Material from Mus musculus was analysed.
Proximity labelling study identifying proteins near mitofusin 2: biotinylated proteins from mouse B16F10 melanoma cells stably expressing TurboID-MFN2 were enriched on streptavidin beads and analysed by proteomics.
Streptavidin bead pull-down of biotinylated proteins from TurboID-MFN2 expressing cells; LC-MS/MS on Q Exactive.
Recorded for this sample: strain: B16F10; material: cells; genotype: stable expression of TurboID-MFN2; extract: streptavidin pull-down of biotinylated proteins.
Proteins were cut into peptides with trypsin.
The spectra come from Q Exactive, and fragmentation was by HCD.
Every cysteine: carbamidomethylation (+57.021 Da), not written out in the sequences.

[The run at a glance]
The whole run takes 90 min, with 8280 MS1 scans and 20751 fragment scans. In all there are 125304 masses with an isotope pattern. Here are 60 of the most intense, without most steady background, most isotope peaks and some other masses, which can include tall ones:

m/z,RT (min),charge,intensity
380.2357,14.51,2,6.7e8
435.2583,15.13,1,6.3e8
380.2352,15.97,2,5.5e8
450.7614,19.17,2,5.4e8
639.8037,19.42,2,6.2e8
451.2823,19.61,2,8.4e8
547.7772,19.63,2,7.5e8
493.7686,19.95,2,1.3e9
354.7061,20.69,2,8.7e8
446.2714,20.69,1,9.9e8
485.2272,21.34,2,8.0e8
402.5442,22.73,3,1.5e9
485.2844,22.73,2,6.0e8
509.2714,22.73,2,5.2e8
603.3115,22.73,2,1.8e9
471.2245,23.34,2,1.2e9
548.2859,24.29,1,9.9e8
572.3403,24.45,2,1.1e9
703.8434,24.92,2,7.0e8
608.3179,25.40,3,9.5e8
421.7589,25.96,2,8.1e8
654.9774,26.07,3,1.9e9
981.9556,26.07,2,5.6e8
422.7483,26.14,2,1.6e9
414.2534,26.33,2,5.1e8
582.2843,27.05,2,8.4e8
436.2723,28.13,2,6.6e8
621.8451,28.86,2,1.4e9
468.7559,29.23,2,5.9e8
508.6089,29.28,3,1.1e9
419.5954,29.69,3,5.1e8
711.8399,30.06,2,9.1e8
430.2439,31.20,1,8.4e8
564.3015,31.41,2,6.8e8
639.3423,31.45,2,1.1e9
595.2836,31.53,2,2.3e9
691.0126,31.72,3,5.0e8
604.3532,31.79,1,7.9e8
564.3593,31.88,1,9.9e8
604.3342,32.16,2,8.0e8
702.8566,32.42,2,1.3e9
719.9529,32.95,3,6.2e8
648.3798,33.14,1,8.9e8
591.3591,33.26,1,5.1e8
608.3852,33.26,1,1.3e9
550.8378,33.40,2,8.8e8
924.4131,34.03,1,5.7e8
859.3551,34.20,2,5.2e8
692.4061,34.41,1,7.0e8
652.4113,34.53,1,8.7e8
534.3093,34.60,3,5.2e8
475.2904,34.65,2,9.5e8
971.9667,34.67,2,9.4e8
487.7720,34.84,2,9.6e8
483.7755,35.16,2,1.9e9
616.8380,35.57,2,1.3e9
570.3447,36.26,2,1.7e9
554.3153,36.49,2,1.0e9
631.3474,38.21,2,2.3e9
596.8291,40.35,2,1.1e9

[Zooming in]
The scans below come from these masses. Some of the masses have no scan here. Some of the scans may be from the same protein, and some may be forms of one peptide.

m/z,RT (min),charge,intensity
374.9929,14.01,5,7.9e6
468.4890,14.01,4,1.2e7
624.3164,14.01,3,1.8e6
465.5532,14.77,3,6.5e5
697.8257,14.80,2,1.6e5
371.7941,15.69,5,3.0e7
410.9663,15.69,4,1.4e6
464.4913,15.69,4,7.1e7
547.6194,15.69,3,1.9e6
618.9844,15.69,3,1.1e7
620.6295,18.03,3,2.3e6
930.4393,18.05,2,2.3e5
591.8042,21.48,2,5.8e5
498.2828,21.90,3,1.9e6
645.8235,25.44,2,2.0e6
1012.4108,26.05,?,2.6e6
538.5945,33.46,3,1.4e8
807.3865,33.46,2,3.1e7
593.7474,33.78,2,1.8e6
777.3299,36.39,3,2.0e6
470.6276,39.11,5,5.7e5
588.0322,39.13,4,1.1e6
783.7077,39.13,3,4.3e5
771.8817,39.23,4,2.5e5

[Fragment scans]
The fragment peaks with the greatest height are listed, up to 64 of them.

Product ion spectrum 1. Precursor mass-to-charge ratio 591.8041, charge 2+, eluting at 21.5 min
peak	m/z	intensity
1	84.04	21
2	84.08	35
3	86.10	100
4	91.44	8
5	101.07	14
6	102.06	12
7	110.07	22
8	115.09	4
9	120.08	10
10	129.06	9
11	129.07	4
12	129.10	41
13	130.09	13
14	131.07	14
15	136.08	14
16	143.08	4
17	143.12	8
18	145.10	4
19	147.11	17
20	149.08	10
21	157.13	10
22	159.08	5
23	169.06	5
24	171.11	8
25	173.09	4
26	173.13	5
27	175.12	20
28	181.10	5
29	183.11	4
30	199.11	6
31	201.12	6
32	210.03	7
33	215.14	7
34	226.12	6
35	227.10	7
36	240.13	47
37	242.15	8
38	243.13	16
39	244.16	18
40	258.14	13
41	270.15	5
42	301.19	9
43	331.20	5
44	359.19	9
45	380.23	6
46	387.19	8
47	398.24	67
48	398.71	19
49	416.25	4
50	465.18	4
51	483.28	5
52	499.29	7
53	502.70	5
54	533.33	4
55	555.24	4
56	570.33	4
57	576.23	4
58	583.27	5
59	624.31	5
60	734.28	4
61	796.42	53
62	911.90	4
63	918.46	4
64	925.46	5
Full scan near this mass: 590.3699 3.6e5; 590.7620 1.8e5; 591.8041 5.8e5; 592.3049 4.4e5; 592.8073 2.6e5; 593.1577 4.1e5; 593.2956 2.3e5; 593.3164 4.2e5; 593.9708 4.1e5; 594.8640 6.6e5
Ranked matches:
1. GSLEPEATPPGK	high, 99%
Peaks accounted for: {"86.10": "immonium L/I", "398.24": "y4", "796.42": "y8", "240.13": "b3-H2O", "129.10": "y1-H2O", "84.08": "immonium K-NH3", "84.04": "immonium E-H2O", "398.71": "y8^2+", "147.11": "y1", "243.13": "internal-LE", "130.09": "y1-NH3", "258.14": "b3", "102.06": "immonium E", "301.19": "y3", "359.19": "a4", "171.11": "internal-TP-CO", "387.19": "b4", "215.14": "internal-LE-CO", "227.10": "internal-EP", "499.29": "y5", "380.23": "y4-H2O", "199.11": "internal-TP", "201.12": "internal-SL", "270.15": "internal-ATP", "925.46": "y9", "173.13": "internal-SL-CO", "181.10": "internal-TP-H2O", "183.11": "internal-SL-H2O", "173.09": "internal-AT", "145.10": "internal-AT-CO"}

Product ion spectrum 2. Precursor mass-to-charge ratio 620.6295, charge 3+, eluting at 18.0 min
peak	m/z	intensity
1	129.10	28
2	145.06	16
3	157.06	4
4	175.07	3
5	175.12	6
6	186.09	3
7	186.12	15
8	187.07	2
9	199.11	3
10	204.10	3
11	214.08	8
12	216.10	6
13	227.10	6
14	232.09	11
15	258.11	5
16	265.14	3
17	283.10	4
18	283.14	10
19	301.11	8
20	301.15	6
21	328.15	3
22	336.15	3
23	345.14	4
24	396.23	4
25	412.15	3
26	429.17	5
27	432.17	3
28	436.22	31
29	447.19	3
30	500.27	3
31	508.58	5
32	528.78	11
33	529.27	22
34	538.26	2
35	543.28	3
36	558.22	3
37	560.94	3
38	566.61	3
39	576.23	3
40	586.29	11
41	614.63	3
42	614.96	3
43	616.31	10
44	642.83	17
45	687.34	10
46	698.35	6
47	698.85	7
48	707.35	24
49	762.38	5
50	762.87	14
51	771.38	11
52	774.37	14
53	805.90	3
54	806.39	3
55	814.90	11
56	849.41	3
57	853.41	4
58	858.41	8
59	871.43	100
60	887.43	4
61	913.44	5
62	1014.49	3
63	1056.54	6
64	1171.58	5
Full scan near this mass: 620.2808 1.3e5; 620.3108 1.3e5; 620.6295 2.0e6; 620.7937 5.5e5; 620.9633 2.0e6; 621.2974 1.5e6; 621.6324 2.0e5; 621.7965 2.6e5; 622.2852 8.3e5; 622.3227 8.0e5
Ranked matches:
1. SGSSQELDGKPSASPQER	high, 99%
Peaks accounted for: {"871.43": "y8", "436.22": "y8^2+", "707.35": "y13^2+", "529.27": "y4", "642.83": "y12^2+", "145.06": "b2", "186.12": "internal-GK", "774.37": "y7", "762.87": "y14-NH3^2+", "771.38": "y14^2+", "814.90": "y15^2+", "586.29": "y11^2+", "232.09": "b3", "528.78": "y10^2+", "687.34": "y6", "616.31": "y5", "858.41": "y16^2+", "301.11": "b4-H2O", "214.08": "b3-H2O", "698.85": "y13-H2O^2+ 13C", "301.15": "internal-DGK", "698.35": "y13-H2O^2+", "175.12": "y1", "1056.54": "y10", "216.10": "internal-SQ", "429.17": "b5-H2O", "258.11": "internal-QE", "1171.58": "y11", "157.06": "internal-SS-H2O", "345.14": "internal-SQE", "853.41": "y8-H2O", "576.23": "b6", "204.10": "a3", "614.96": "precursor-NH3^3+", "558.22": "b6-H2O", "849.41": "y16-H2O^2+", "806.39": "y15-NH3^2+", "614.63": "precursor-H2O^3+", "500.27": "y9^2+", "265.14": "y4^2+", "175.07": "internal-SS", "447.19": "b5", "805.90": "y15-H2O^2+", "432.17": "internal-SSQE"}

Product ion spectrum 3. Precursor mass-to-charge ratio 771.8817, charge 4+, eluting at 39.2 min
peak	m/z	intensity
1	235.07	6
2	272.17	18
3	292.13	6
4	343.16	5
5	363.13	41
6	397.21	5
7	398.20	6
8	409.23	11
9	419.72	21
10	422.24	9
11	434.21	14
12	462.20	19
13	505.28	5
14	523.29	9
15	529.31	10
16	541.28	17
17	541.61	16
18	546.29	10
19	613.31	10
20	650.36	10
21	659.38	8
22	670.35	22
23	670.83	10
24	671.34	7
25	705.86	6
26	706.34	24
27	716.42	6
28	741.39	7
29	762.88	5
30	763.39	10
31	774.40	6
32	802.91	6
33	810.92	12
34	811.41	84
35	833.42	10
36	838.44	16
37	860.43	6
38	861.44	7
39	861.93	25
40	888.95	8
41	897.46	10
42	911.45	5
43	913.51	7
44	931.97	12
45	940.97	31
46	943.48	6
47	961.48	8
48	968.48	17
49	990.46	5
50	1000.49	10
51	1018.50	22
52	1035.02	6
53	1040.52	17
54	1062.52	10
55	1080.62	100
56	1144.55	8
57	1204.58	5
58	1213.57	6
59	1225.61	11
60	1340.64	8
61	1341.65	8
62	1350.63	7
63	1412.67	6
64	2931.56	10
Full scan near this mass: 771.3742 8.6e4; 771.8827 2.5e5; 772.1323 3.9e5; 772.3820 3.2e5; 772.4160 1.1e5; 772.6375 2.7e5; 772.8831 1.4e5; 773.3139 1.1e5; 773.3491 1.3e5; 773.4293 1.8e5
Ranked matches: no confident match

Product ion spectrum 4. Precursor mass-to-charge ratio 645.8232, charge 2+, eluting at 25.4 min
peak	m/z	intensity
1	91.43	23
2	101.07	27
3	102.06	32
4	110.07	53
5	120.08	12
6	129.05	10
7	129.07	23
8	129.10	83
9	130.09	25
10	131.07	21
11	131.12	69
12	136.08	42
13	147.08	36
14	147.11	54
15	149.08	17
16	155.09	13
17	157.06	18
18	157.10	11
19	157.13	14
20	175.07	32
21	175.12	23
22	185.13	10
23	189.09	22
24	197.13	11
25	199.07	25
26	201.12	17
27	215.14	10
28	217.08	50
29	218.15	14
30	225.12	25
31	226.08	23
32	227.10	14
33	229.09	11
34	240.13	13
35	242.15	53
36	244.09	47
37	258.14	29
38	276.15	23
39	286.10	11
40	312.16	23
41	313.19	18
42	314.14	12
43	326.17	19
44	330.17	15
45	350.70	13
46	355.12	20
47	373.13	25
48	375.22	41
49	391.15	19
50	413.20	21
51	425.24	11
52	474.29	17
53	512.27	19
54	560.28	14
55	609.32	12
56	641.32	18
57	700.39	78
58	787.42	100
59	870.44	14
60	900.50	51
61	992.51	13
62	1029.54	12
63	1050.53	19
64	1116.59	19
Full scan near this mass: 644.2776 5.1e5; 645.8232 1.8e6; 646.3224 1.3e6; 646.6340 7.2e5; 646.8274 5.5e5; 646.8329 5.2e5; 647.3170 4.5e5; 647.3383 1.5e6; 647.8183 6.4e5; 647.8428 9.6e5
Ranked matches:
1. SSSELSPEVVEK	high, 99%
Peaks accounted for: {"787.42": "y7", "129.10": "y1-H2O", "700.39": "y6", "147.11": "y1", "900.50": "y8", "244.09": "b3-H2O", "375.22": "y3", "147.08": "a2", "102.06": "immonium E", "175.07": "b2", "258.14": "y2-H2O", "373.13": "b4-H2O", "130.09": "y1-NH3", "312.16": "internal-SEL-H2O", "276.15": "y2", "413.20": "internal-SPEV", "326.17": "internal-PEV", "391.15": "b4", "157.06": "b2-H2O", "474.29": "y4", "330.17": "internal-SEL", "350.70": "y6^2+", "314.14": "internal-SPE", "1029.54": "y9", "425.24": "internal-PEVV"}

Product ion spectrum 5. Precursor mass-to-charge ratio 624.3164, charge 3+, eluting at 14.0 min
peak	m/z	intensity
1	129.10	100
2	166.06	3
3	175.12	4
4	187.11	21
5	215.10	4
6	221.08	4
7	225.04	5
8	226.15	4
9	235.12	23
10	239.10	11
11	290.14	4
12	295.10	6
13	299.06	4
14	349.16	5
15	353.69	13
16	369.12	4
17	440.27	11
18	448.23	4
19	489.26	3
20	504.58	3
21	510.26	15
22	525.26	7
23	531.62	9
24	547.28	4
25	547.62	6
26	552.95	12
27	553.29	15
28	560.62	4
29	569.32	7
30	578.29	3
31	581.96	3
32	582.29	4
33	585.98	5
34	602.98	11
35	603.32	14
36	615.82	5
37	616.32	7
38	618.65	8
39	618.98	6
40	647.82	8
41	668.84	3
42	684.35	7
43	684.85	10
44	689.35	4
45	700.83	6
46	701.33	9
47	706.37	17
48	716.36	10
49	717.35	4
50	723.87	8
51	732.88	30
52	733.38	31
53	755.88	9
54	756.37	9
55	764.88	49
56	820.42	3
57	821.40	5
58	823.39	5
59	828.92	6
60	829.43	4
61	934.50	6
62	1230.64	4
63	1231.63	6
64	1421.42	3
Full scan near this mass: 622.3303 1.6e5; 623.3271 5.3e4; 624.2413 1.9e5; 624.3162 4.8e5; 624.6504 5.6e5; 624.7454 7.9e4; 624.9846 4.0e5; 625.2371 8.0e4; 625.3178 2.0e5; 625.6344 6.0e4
Ranked matches:
1. DVKPHNVM(ox)IDHEHRK	high, 99%
Peaks accounted for: {"129.10": "y1-H2O", "764.88": "y12^2+", "733.38": "y12-CH4SO^2+ 13C", "732.88": "y12-CH4SO^2+", "187.11": "a2", "706.37": "y5", "553.29": "y13^3+ 13C", "510.26": "y12^3+", "603.32": "precursor-CH4SO^3+ 13C", "353.69": "y5^2+", "552.95": "y13^3+", "602.98": "precursor-CH4SO^3+", "440.27": "y3", "716.36": "y11^2+", "684.85": "y11-CH4SO^2+ 13C", "756.37": "y12-NH3^2+", "755.88": "y12-H2O^2+", "618.65": "precursor-NH3^3+", "647.82": "y10^2+", "569.32": "y4", "684.35": "y11-CH4SO^2+", "616.32": "y10-CH4SO^2+ 13C", "934.50": "y7", "828.92": "y13^2+", "349.16": "internal-PHN", "821.40": "y6", "615.82": "y10-CH4SO^2+", "582.29": "y9-NH3^2+", "689.35": "y5-NH3", "215.10": "b2", "1230.64": "y10-CH4SO", "448.23": "internal-PHNV", "820.42": "y13-NH3^2+"}

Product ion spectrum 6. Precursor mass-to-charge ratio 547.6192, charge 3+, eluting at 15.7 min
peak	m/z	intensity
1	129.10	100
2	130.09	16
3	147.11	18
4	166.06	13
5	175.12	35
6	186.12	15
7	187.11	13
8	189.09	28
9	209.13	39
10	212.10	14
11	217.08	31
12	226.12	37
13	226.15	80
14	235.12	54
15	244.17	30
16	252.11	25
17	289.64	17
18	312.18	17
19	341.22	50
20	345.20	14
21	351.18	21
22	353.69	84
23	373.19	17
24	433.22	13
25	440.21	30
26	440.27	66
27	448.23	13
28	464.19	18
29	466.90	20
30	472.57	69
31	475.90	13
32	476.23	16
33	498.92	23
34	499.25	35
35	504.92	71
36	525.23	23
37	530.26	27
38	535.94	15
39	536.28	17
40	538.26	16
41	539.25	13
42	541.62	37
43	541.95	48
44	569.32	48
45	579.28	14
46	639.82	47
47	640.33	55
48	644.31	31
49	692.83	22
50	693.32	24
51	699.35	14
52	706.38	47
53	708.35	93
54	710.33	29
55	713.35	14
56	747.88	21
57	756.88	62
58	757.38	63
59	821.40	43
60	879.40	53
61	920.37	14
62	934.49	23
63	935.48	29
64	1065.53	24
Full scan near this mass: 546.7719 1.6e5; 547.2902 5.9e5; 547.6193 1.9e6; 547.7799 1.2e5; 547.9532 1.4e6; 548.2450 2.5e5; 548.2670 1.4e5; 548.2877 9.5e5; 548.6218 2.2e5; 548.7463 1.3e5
Relative to scan 5, this peptide measures about 230.09 Da lighter. The peaks in common include scan 5's y3, y4, y5, y5^2+, y6 and y7.
Ranked matches:
1. KPHNVMIDHEHRK	high, 99%
Peaks accounted for: {"129.10": "y1-H2O", "708.35": "y11^2+", "353.69": "y5^2+", "226.15": "b2", "504.92": "y12^3+", "472.57": "y11^3+", "440.27": "y3", "757.38": "y12^2+ 13C", "756.88": "y12^2+", "640.33": "y10^2+ 13C", "235.12": "internal-PH", "541.95": "precursor-NH3^3+", "569.32": "y4", "706.38": "y5", "639.82": "y10^2+", "821.40": "y6", "209.13": "b2-NH3", "541.62": "precursor-H2O^3+", "935.48": "b8", "252.11": "internal-HN", "1065.53": "y8", "934.49": "y7", "747.88": "b12^2+", "351.18": "internal-HNV", "147.11": "y1", "130.09": "y1-NH3", "699.35": "y11-H2O^2+", "345.20": "b3-H2O", "448.23": "internal-PHNV"}

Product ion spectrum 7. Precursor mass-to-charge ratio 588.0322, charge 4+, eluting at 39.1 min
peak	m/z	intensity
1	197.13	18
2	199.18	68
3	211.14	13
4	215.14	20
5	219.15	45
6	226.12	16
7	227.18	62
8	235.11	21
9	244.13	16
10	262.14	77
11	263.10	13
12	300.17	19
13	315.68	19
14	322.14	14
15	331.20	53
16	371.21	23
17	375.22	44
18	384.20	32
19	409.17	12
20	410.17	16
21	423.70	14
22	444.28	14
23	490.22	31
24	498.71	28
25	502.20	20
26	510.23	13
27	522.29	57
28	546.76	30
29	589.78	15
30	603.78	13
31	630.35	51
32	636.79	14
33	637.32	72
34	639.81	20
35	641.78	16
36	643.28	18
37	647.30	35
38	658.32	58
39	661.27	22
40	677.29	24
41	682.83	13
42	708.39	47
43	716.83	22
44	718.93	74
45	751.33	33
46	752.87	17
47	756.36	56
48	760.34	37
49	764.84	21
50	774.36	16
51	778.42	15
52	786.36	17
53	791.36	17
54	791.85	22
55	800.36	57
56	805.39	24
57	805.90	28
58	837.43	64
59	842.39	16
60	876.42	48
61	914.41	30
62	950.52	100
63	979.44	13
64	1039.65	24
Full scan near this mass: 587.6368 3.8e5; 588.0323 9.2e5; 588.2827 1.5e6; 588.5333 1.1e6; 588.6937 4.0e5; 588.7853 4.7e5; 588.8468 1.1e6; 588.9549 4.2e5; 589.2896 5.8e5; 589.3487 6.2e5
Ranked matches:
1. FVHSENQHLVSPEALDFLDK with an aluminium ion in place of three protons (+23.958 Da); the site is not settled	fairly high, 90%
Peaks accounted for: {"262.14": "y2", "522.29": "y4", "756.36": "y6-H2O", "219.15": "a2", "375.22": "y3", "384.20": "b3", "490.22": "b8^2+", "546.76": "b9^2+", "914.41": "b16^2+", "661.27": "y5", "639.81": "b11^2+", "643.28": "y5-H2O", "752.87": "b13^2+", "244.13": "y2-H2O", "842.39": "b7", "774.36": "y6", "322.14": "y5-H2O^2+", "979.44": "b8"}

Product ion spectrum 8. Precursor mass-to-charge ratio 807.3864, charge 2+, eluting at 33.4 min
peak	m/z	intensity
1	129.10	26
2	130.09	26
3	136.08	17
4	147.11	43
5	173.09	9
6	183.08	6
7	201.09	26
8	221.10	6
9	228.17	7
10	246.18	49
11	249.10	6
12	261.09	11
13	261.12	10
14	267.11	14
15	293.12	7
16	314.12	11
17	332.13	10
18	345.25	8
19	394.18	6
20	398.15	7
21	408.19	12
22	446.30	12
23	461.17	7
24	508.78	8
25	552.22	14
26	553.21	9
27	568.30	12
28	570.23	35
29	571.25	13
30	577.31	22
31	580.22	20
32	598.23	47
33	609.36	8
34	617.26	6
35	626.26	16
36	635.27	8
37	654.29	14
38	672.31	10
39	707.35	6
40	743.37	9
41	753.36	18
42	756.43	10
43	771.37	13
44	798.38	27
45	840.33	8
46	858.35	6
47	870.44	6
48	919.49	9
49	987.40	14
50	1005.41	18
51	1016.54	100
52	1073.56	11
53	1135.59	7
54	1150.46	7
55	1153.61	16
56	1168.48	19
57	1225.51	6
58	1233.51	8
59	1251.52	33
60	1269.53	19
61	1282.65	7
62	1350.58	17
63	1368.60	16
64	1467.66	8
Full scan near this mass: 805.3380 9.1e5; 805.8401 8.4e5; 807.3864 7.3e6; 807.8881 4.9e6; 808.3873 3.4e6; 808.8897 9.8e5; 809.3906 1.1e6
Ranked matches:
1. EAMEHPYFYTVVK	high, 99%
Peaks accounted for: {"1016.54": "y8", "246.18": "y2", "598.23": "b5", "147.11": "y1", "570.23": "a5", "1251.52": "b10-H2O", "798.38": "precursor-H2O^2+", "129.10": "y1-H2O", "130.09": "y1-NH3", "201.09": "b2", "577.31": "y9^2+", "580.22": "b5-H2O", "1168.48": "b9", "1269.53": "b10", "1005.41": "b8", "1350.58": "b11-H2O", "136.08": "immonium Y", "1153.61": "y9", "1368.60": "b11", "626.26": "b10-H2O^2+", "267.11": "internal-EH", "987.40": "b8-H2O", "771.37": "internal-PYFYTV", "408.19": "internal-PYF", "568.30": "y9-H2O^2+", "446.30": "y4", "314.12": "b3-H2O", "261.09": "internal-ME", "672.31": "internal-PYFYT", "756.43": "y6", "261.12": "internal-PY", "332.13": "b3", "919.49": "y7", "173.09": "a2", "840.33": "b7-H2O", "345.25": "y3", "1467.66": "b12", "609.36": "y5", "508.78": "y8^2+", "635.27": "b10^2+", "1135.59": "y9-H2O", "228.17": "y2-H2O", "1150.46": "b9-H2O", "461.17": "b4", "398.15": "internal-MEH", "1282.65": "y10", "249.10": "internal-EH-H2O", "858.35": "b7", "707.35": "y11^2+", "183.08": "b2-H2O"}

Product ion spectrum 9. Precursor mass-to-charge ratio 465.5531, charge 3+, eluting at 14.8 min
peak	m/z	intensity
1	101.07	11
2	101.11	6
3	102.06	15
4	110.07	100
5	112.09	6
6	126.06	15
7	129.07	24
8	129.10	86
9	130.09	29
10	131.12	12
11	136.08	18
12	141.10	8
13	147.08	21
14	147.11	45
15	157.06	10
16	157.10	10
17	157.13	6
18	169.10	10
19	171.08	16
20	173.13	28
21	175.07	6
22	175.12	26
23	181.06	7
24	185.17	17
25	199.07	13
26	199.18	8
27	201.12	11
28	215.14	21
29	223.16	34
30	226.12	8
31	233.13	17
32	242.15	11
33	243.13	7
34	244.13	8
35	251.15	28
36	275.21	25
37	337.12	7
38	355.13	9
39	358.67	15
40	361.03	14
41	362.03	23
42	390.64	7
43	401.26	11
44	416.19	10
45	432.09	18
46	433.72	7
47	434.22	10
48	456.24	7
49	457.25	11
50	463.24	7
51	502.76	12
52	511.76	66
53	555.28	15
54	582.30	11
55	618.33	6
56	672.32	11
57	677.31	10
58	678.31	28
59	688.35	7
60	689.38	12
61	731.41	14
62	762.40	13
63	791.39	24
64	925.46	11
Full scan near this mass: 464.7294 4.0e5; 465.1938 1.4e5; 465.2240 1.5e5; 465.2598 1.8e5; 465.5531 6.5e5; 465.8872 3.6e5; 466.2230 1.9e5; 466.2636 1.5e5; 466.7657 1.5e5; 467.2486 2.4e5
Ranked matches:
1. (pyro)-QSSSPYEDKDKK	high, 99%
Peaks accounted for: {"129.10": "y1-H2O", "511.76": "y8^2+", "147.11": "y1", "130.09": "y1-NH3", "275.21": "y2", "136.08": "immonium Y", "171.08": "a2", "102.06": "immonium E", "555.28": "y9^2+", "199.07": "b2", "762.40": "y6", "502.76": "y8-H2O^2+", "101.07": "immonium Q", "925.46": "y7", "355.13": "b4-H2O", "463.24": "y7^2+", "181.06": "b2-H2O", "101.11": "immonium K"}

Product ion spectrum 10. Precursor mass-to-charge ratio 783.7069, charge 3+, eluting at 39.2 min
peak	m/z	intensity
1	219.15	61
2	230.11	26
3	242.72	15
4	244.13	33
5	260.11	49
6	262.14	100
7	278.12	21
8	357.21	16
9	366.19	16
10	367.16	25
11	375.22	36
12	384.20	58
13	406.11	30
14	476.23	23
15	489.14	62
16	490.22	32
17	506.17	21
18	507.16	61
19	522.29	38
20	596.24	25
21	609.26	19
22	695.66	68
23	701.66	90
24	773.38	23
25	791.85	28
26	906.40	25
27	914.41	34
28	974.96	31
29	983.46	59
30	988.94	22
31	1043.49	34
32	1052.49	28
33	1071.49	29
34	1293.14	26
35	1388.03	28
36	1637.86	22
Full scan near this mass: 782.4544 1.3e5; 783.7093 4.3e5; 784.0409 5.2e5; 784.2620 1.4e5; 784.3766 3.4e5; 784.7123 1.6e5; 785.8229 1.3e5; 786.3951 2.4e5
Ranked matches:
1. FVHSENQHLVSPEALDFLDK, carrying an aluminium ion in place of three protons (+23.958 Da) at an undetermined site	low, 40%
Peaks accounted for: {"262.14": "y2", "701.66": "y18^3+", "219.15": "a2", "983.46": "y17^2+", "384.20": "b3", "522.29": "y4", "375.22": "y3", "914.41": "b16^2+", "244.13": "y2-H2O", "490.22": "b8^2+", "1071.49": "y9", "791.85": "b14-NH3^2+", "366.19": "b3-H2O", "357.21": "y3-H2O"}

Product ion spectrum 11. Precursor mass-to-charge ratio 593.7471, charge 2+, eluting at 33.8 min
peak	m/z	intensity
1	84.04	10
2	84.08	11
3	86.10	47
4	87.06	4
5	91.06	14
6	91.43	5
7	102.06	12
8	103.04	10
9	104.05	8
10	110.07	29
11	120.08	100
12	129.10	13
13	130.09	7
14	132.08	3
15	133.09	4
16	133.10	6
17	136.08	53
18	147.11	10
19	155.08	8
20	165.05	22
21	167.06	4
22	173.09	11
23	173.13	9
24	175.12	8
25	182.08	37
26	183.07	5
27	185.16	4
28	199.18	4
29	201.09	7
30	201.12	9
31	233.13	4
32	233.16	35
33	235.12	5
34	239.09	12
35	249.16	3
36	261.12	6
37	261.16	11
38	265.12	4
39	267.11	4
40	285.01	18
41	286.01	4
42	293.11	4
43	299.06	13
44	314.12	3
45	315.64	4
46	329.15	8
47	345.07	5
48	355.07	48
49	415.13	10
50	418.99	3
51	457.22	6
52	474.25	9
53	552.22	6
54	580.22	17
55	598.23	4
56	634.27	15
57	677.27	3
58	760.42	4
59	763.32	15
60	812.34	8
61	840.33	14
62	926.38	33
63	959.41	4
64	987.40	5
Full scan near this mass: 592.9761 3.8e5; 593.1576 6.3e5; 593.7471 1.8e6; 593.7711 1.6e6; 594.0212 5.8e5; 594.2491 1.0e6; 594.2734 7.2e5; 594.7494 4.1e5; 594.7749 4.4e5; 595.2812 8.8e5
Compared with scan 8, this peptide measures about 427.28 Da lighter. Recurring here: scan 8's b2 and b5. Shifted by that mass: scan 8's y5 to 182.08 (y1 here), y6 to 329.15 (y2 here).
Ranked matches:
1. EAMEHPYFY	high, 98%
Peaks accounted for: {"120.08": "immonium F", "136.08": "immonium Y", "182.08": "y1", "110.07": "immonium H", "580.22": "b5-H2O", "840.33": "b7-H2O", "102.06": "a1", "173.09": "a2", "84.04": "immonium E-H2O", "104.05": "immonium M", "329.15": "y2", "201.09": "b2", "183.07": "b2-H2O", "987.40": "b8-H2O", "598.23": "b5", "314.12": "b3-H2O", "677.27": "b6-H2O"}

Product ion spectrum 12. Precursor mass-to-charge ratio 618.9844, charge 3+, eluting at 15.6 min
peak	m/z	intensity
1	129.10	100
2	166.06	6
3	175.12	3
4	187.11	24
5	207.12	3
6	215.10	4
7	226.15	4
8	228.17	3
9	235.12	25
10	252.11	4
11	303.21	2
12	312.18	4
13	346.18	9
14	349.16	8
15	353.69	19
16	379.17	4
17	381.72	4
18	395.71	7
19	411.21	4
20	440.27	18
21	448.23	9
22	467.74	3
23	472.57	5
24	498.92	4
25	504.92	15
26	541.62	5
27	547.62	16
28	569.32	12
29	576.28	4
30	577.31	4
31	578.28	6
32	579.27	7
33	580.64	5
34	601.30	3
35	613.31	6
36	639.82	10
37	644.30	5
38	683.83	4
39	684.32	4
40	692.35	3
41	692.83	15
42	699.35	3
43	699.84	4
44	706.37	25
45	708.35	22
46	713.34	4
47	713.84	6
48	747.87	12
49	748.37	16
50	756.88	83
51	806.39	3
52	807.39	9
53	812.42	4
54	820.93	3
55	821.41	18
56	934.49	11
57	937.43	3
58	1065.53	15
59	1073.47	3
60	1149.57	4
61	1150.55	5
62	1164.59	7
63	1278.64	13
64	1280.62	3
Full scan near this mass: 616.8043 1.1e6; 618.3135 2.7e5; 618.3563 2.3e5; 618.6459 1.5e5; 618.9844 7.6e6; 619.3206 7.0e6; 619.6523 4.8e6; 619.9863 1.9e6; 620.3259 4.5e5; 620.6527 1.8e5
Relative to scan 5, this peptide measures about 16.00 Da lighter. Recurring here: scan 5's b2, y3, y4, y5, y5^2+, y6 and y7. Moved by the same mass, divided by the ion's charge: that scan's y10^2+ to 639.82, y12^2+ to 756.88, y12^3+ to 504.92, y13^2+ to 820.93, y13^3+ to 547.62.
Ranked matches:
1. DVKPHNVMIDHEHRK	high, 99%
Peaks accounted for: {"129.10": "y1-H2O", "756.88": "y12^2+", "235.12": "internal-PH", "706.37": "y5", "187.11": "a2", "353.69": "y5^2+", "821.41": "y6", "440.27": "y3", "748.37": "y12-NH3^2+", "547.62": "y13^3+", "504.92": "y12^3+", "1065.53": "y8", "1278.64": "y10", "747.87": "y12-H2O^2+", "569.32": "y4", "934.49": "y7", "639.82": "y10^2+", "346.18": "b6^2+", "448.23": "internal-PHNV", "349.16": "internal-PHN", "1164.59": "y9", "579.27": "internal-PHNVM", "395.71": "b7^2+", "613.31": "precursor-NH3^3+", "580.64": "y14^3+", "1149.57": "b10", "411.21": "y6^2+", "226.15": "internal-KP", "812.42": "y13-NH3^2+", "577.31": "b5", "252.11": "internal-HN", "215.10": "b2", "699.84": "y11-NH3^2+", "228.17": "internal-VK", "820.93": "y13^2+", "692.35": "internal-PHNVMI", "207.12": "internal-PH-CO", "467.74": "y7^2+", "303.21": "y2"}

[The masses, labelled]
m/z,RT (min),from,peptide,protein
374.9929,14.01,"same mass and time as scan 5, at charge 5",DVKPHNVM(ox)IDHEHRK,Csnk2a1
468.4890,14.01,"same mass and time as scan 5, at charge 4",DVKPHNVM(ox)IDHEHRK,Csnk2a1
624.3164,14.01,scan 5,DVKPHNVM(ox)IDHEHRK,Csnk2a1
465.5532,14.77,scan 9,(pyro)-QSSSPYEDKDKK,Srrm2
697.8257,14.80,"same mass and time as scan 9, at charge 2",(pyro)-QSSSPYEDKDKK,Srrm2
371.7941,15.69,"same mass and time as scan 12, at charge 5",DVKPHNVMIDHEHRK,Csnk2a1
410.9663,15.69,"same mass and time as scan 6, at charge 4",KPHNVMIDHEHRK,Csnk2a1
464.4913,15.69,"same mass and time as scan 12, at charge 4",DVKPHNVMIDHEHRK,Csnk2a1
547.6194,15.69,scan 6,KPHNVMIDHEHRK,Csnk2a1
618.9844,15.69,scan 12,DVKPHNVMIDHEHRK,Csnk2a1
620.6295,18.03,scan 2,SGSSQELDGKPSASPQER,Srrm2
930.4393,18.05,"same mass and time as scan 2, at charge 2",SGSSQELDGKPSASPQER,Srrm2
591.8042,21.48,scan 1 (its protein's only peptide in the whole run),GSLEPEATPPGK,Mpnd (rests on one peptide)
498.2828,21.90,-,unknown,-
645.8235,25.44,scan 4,SSSELSPEVVEK,Srrm2
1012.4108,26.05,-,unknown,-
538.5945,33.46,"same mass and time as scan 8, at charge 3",EAMEHPYFYTVVK,Csnk2a1
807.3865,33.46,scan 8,EAMEHPYFYTVVK,Csnk2a1
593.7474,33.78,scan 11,EAMEHPYFY,Csnk2a1 (or a close relative)
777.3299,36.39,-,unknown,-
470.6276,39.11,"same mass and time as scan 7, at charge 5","FVHSENQHLVSPEALDFLDK and an aluminium ion in place of three protons (+23.958 Da), position not fixed by the fragments",Csnk2a1
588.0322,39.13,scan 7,"FVHSENQHLVSPEALDFLDK, carrying an aluminium ion in place of three protons (+23.958 Da) at an undetermined site",Csnk2a1
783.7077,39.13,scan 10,"FVHSENQHLVSPEALDFLDK, carrying an aluminium ion in place of three protons (+23.958 Da) at an undetermined site (only a guess)","Csnk2a1, if the peptide is right"
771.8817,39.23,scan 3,unknown,-

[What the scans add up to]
- Scans 2, 4 and 9: 3 peptides of Serine/arginine repetitive matrix protein 2 (Srrm2, Q8BTI8). These scans cover residues 330-341, 1338-1349 and 1495-1512 of its 2703 residues.
- Scans 5, 6, 7, 8, 11 and 12: 5 peptides of Casein kinase II subunit alpha (Csnk2a1, Q60737). These scans cover residues 156-170, 284-303 and 317-329 of its 391 residues. 1 of the peptides could also come from a close relative. Scan 10 may belong here too.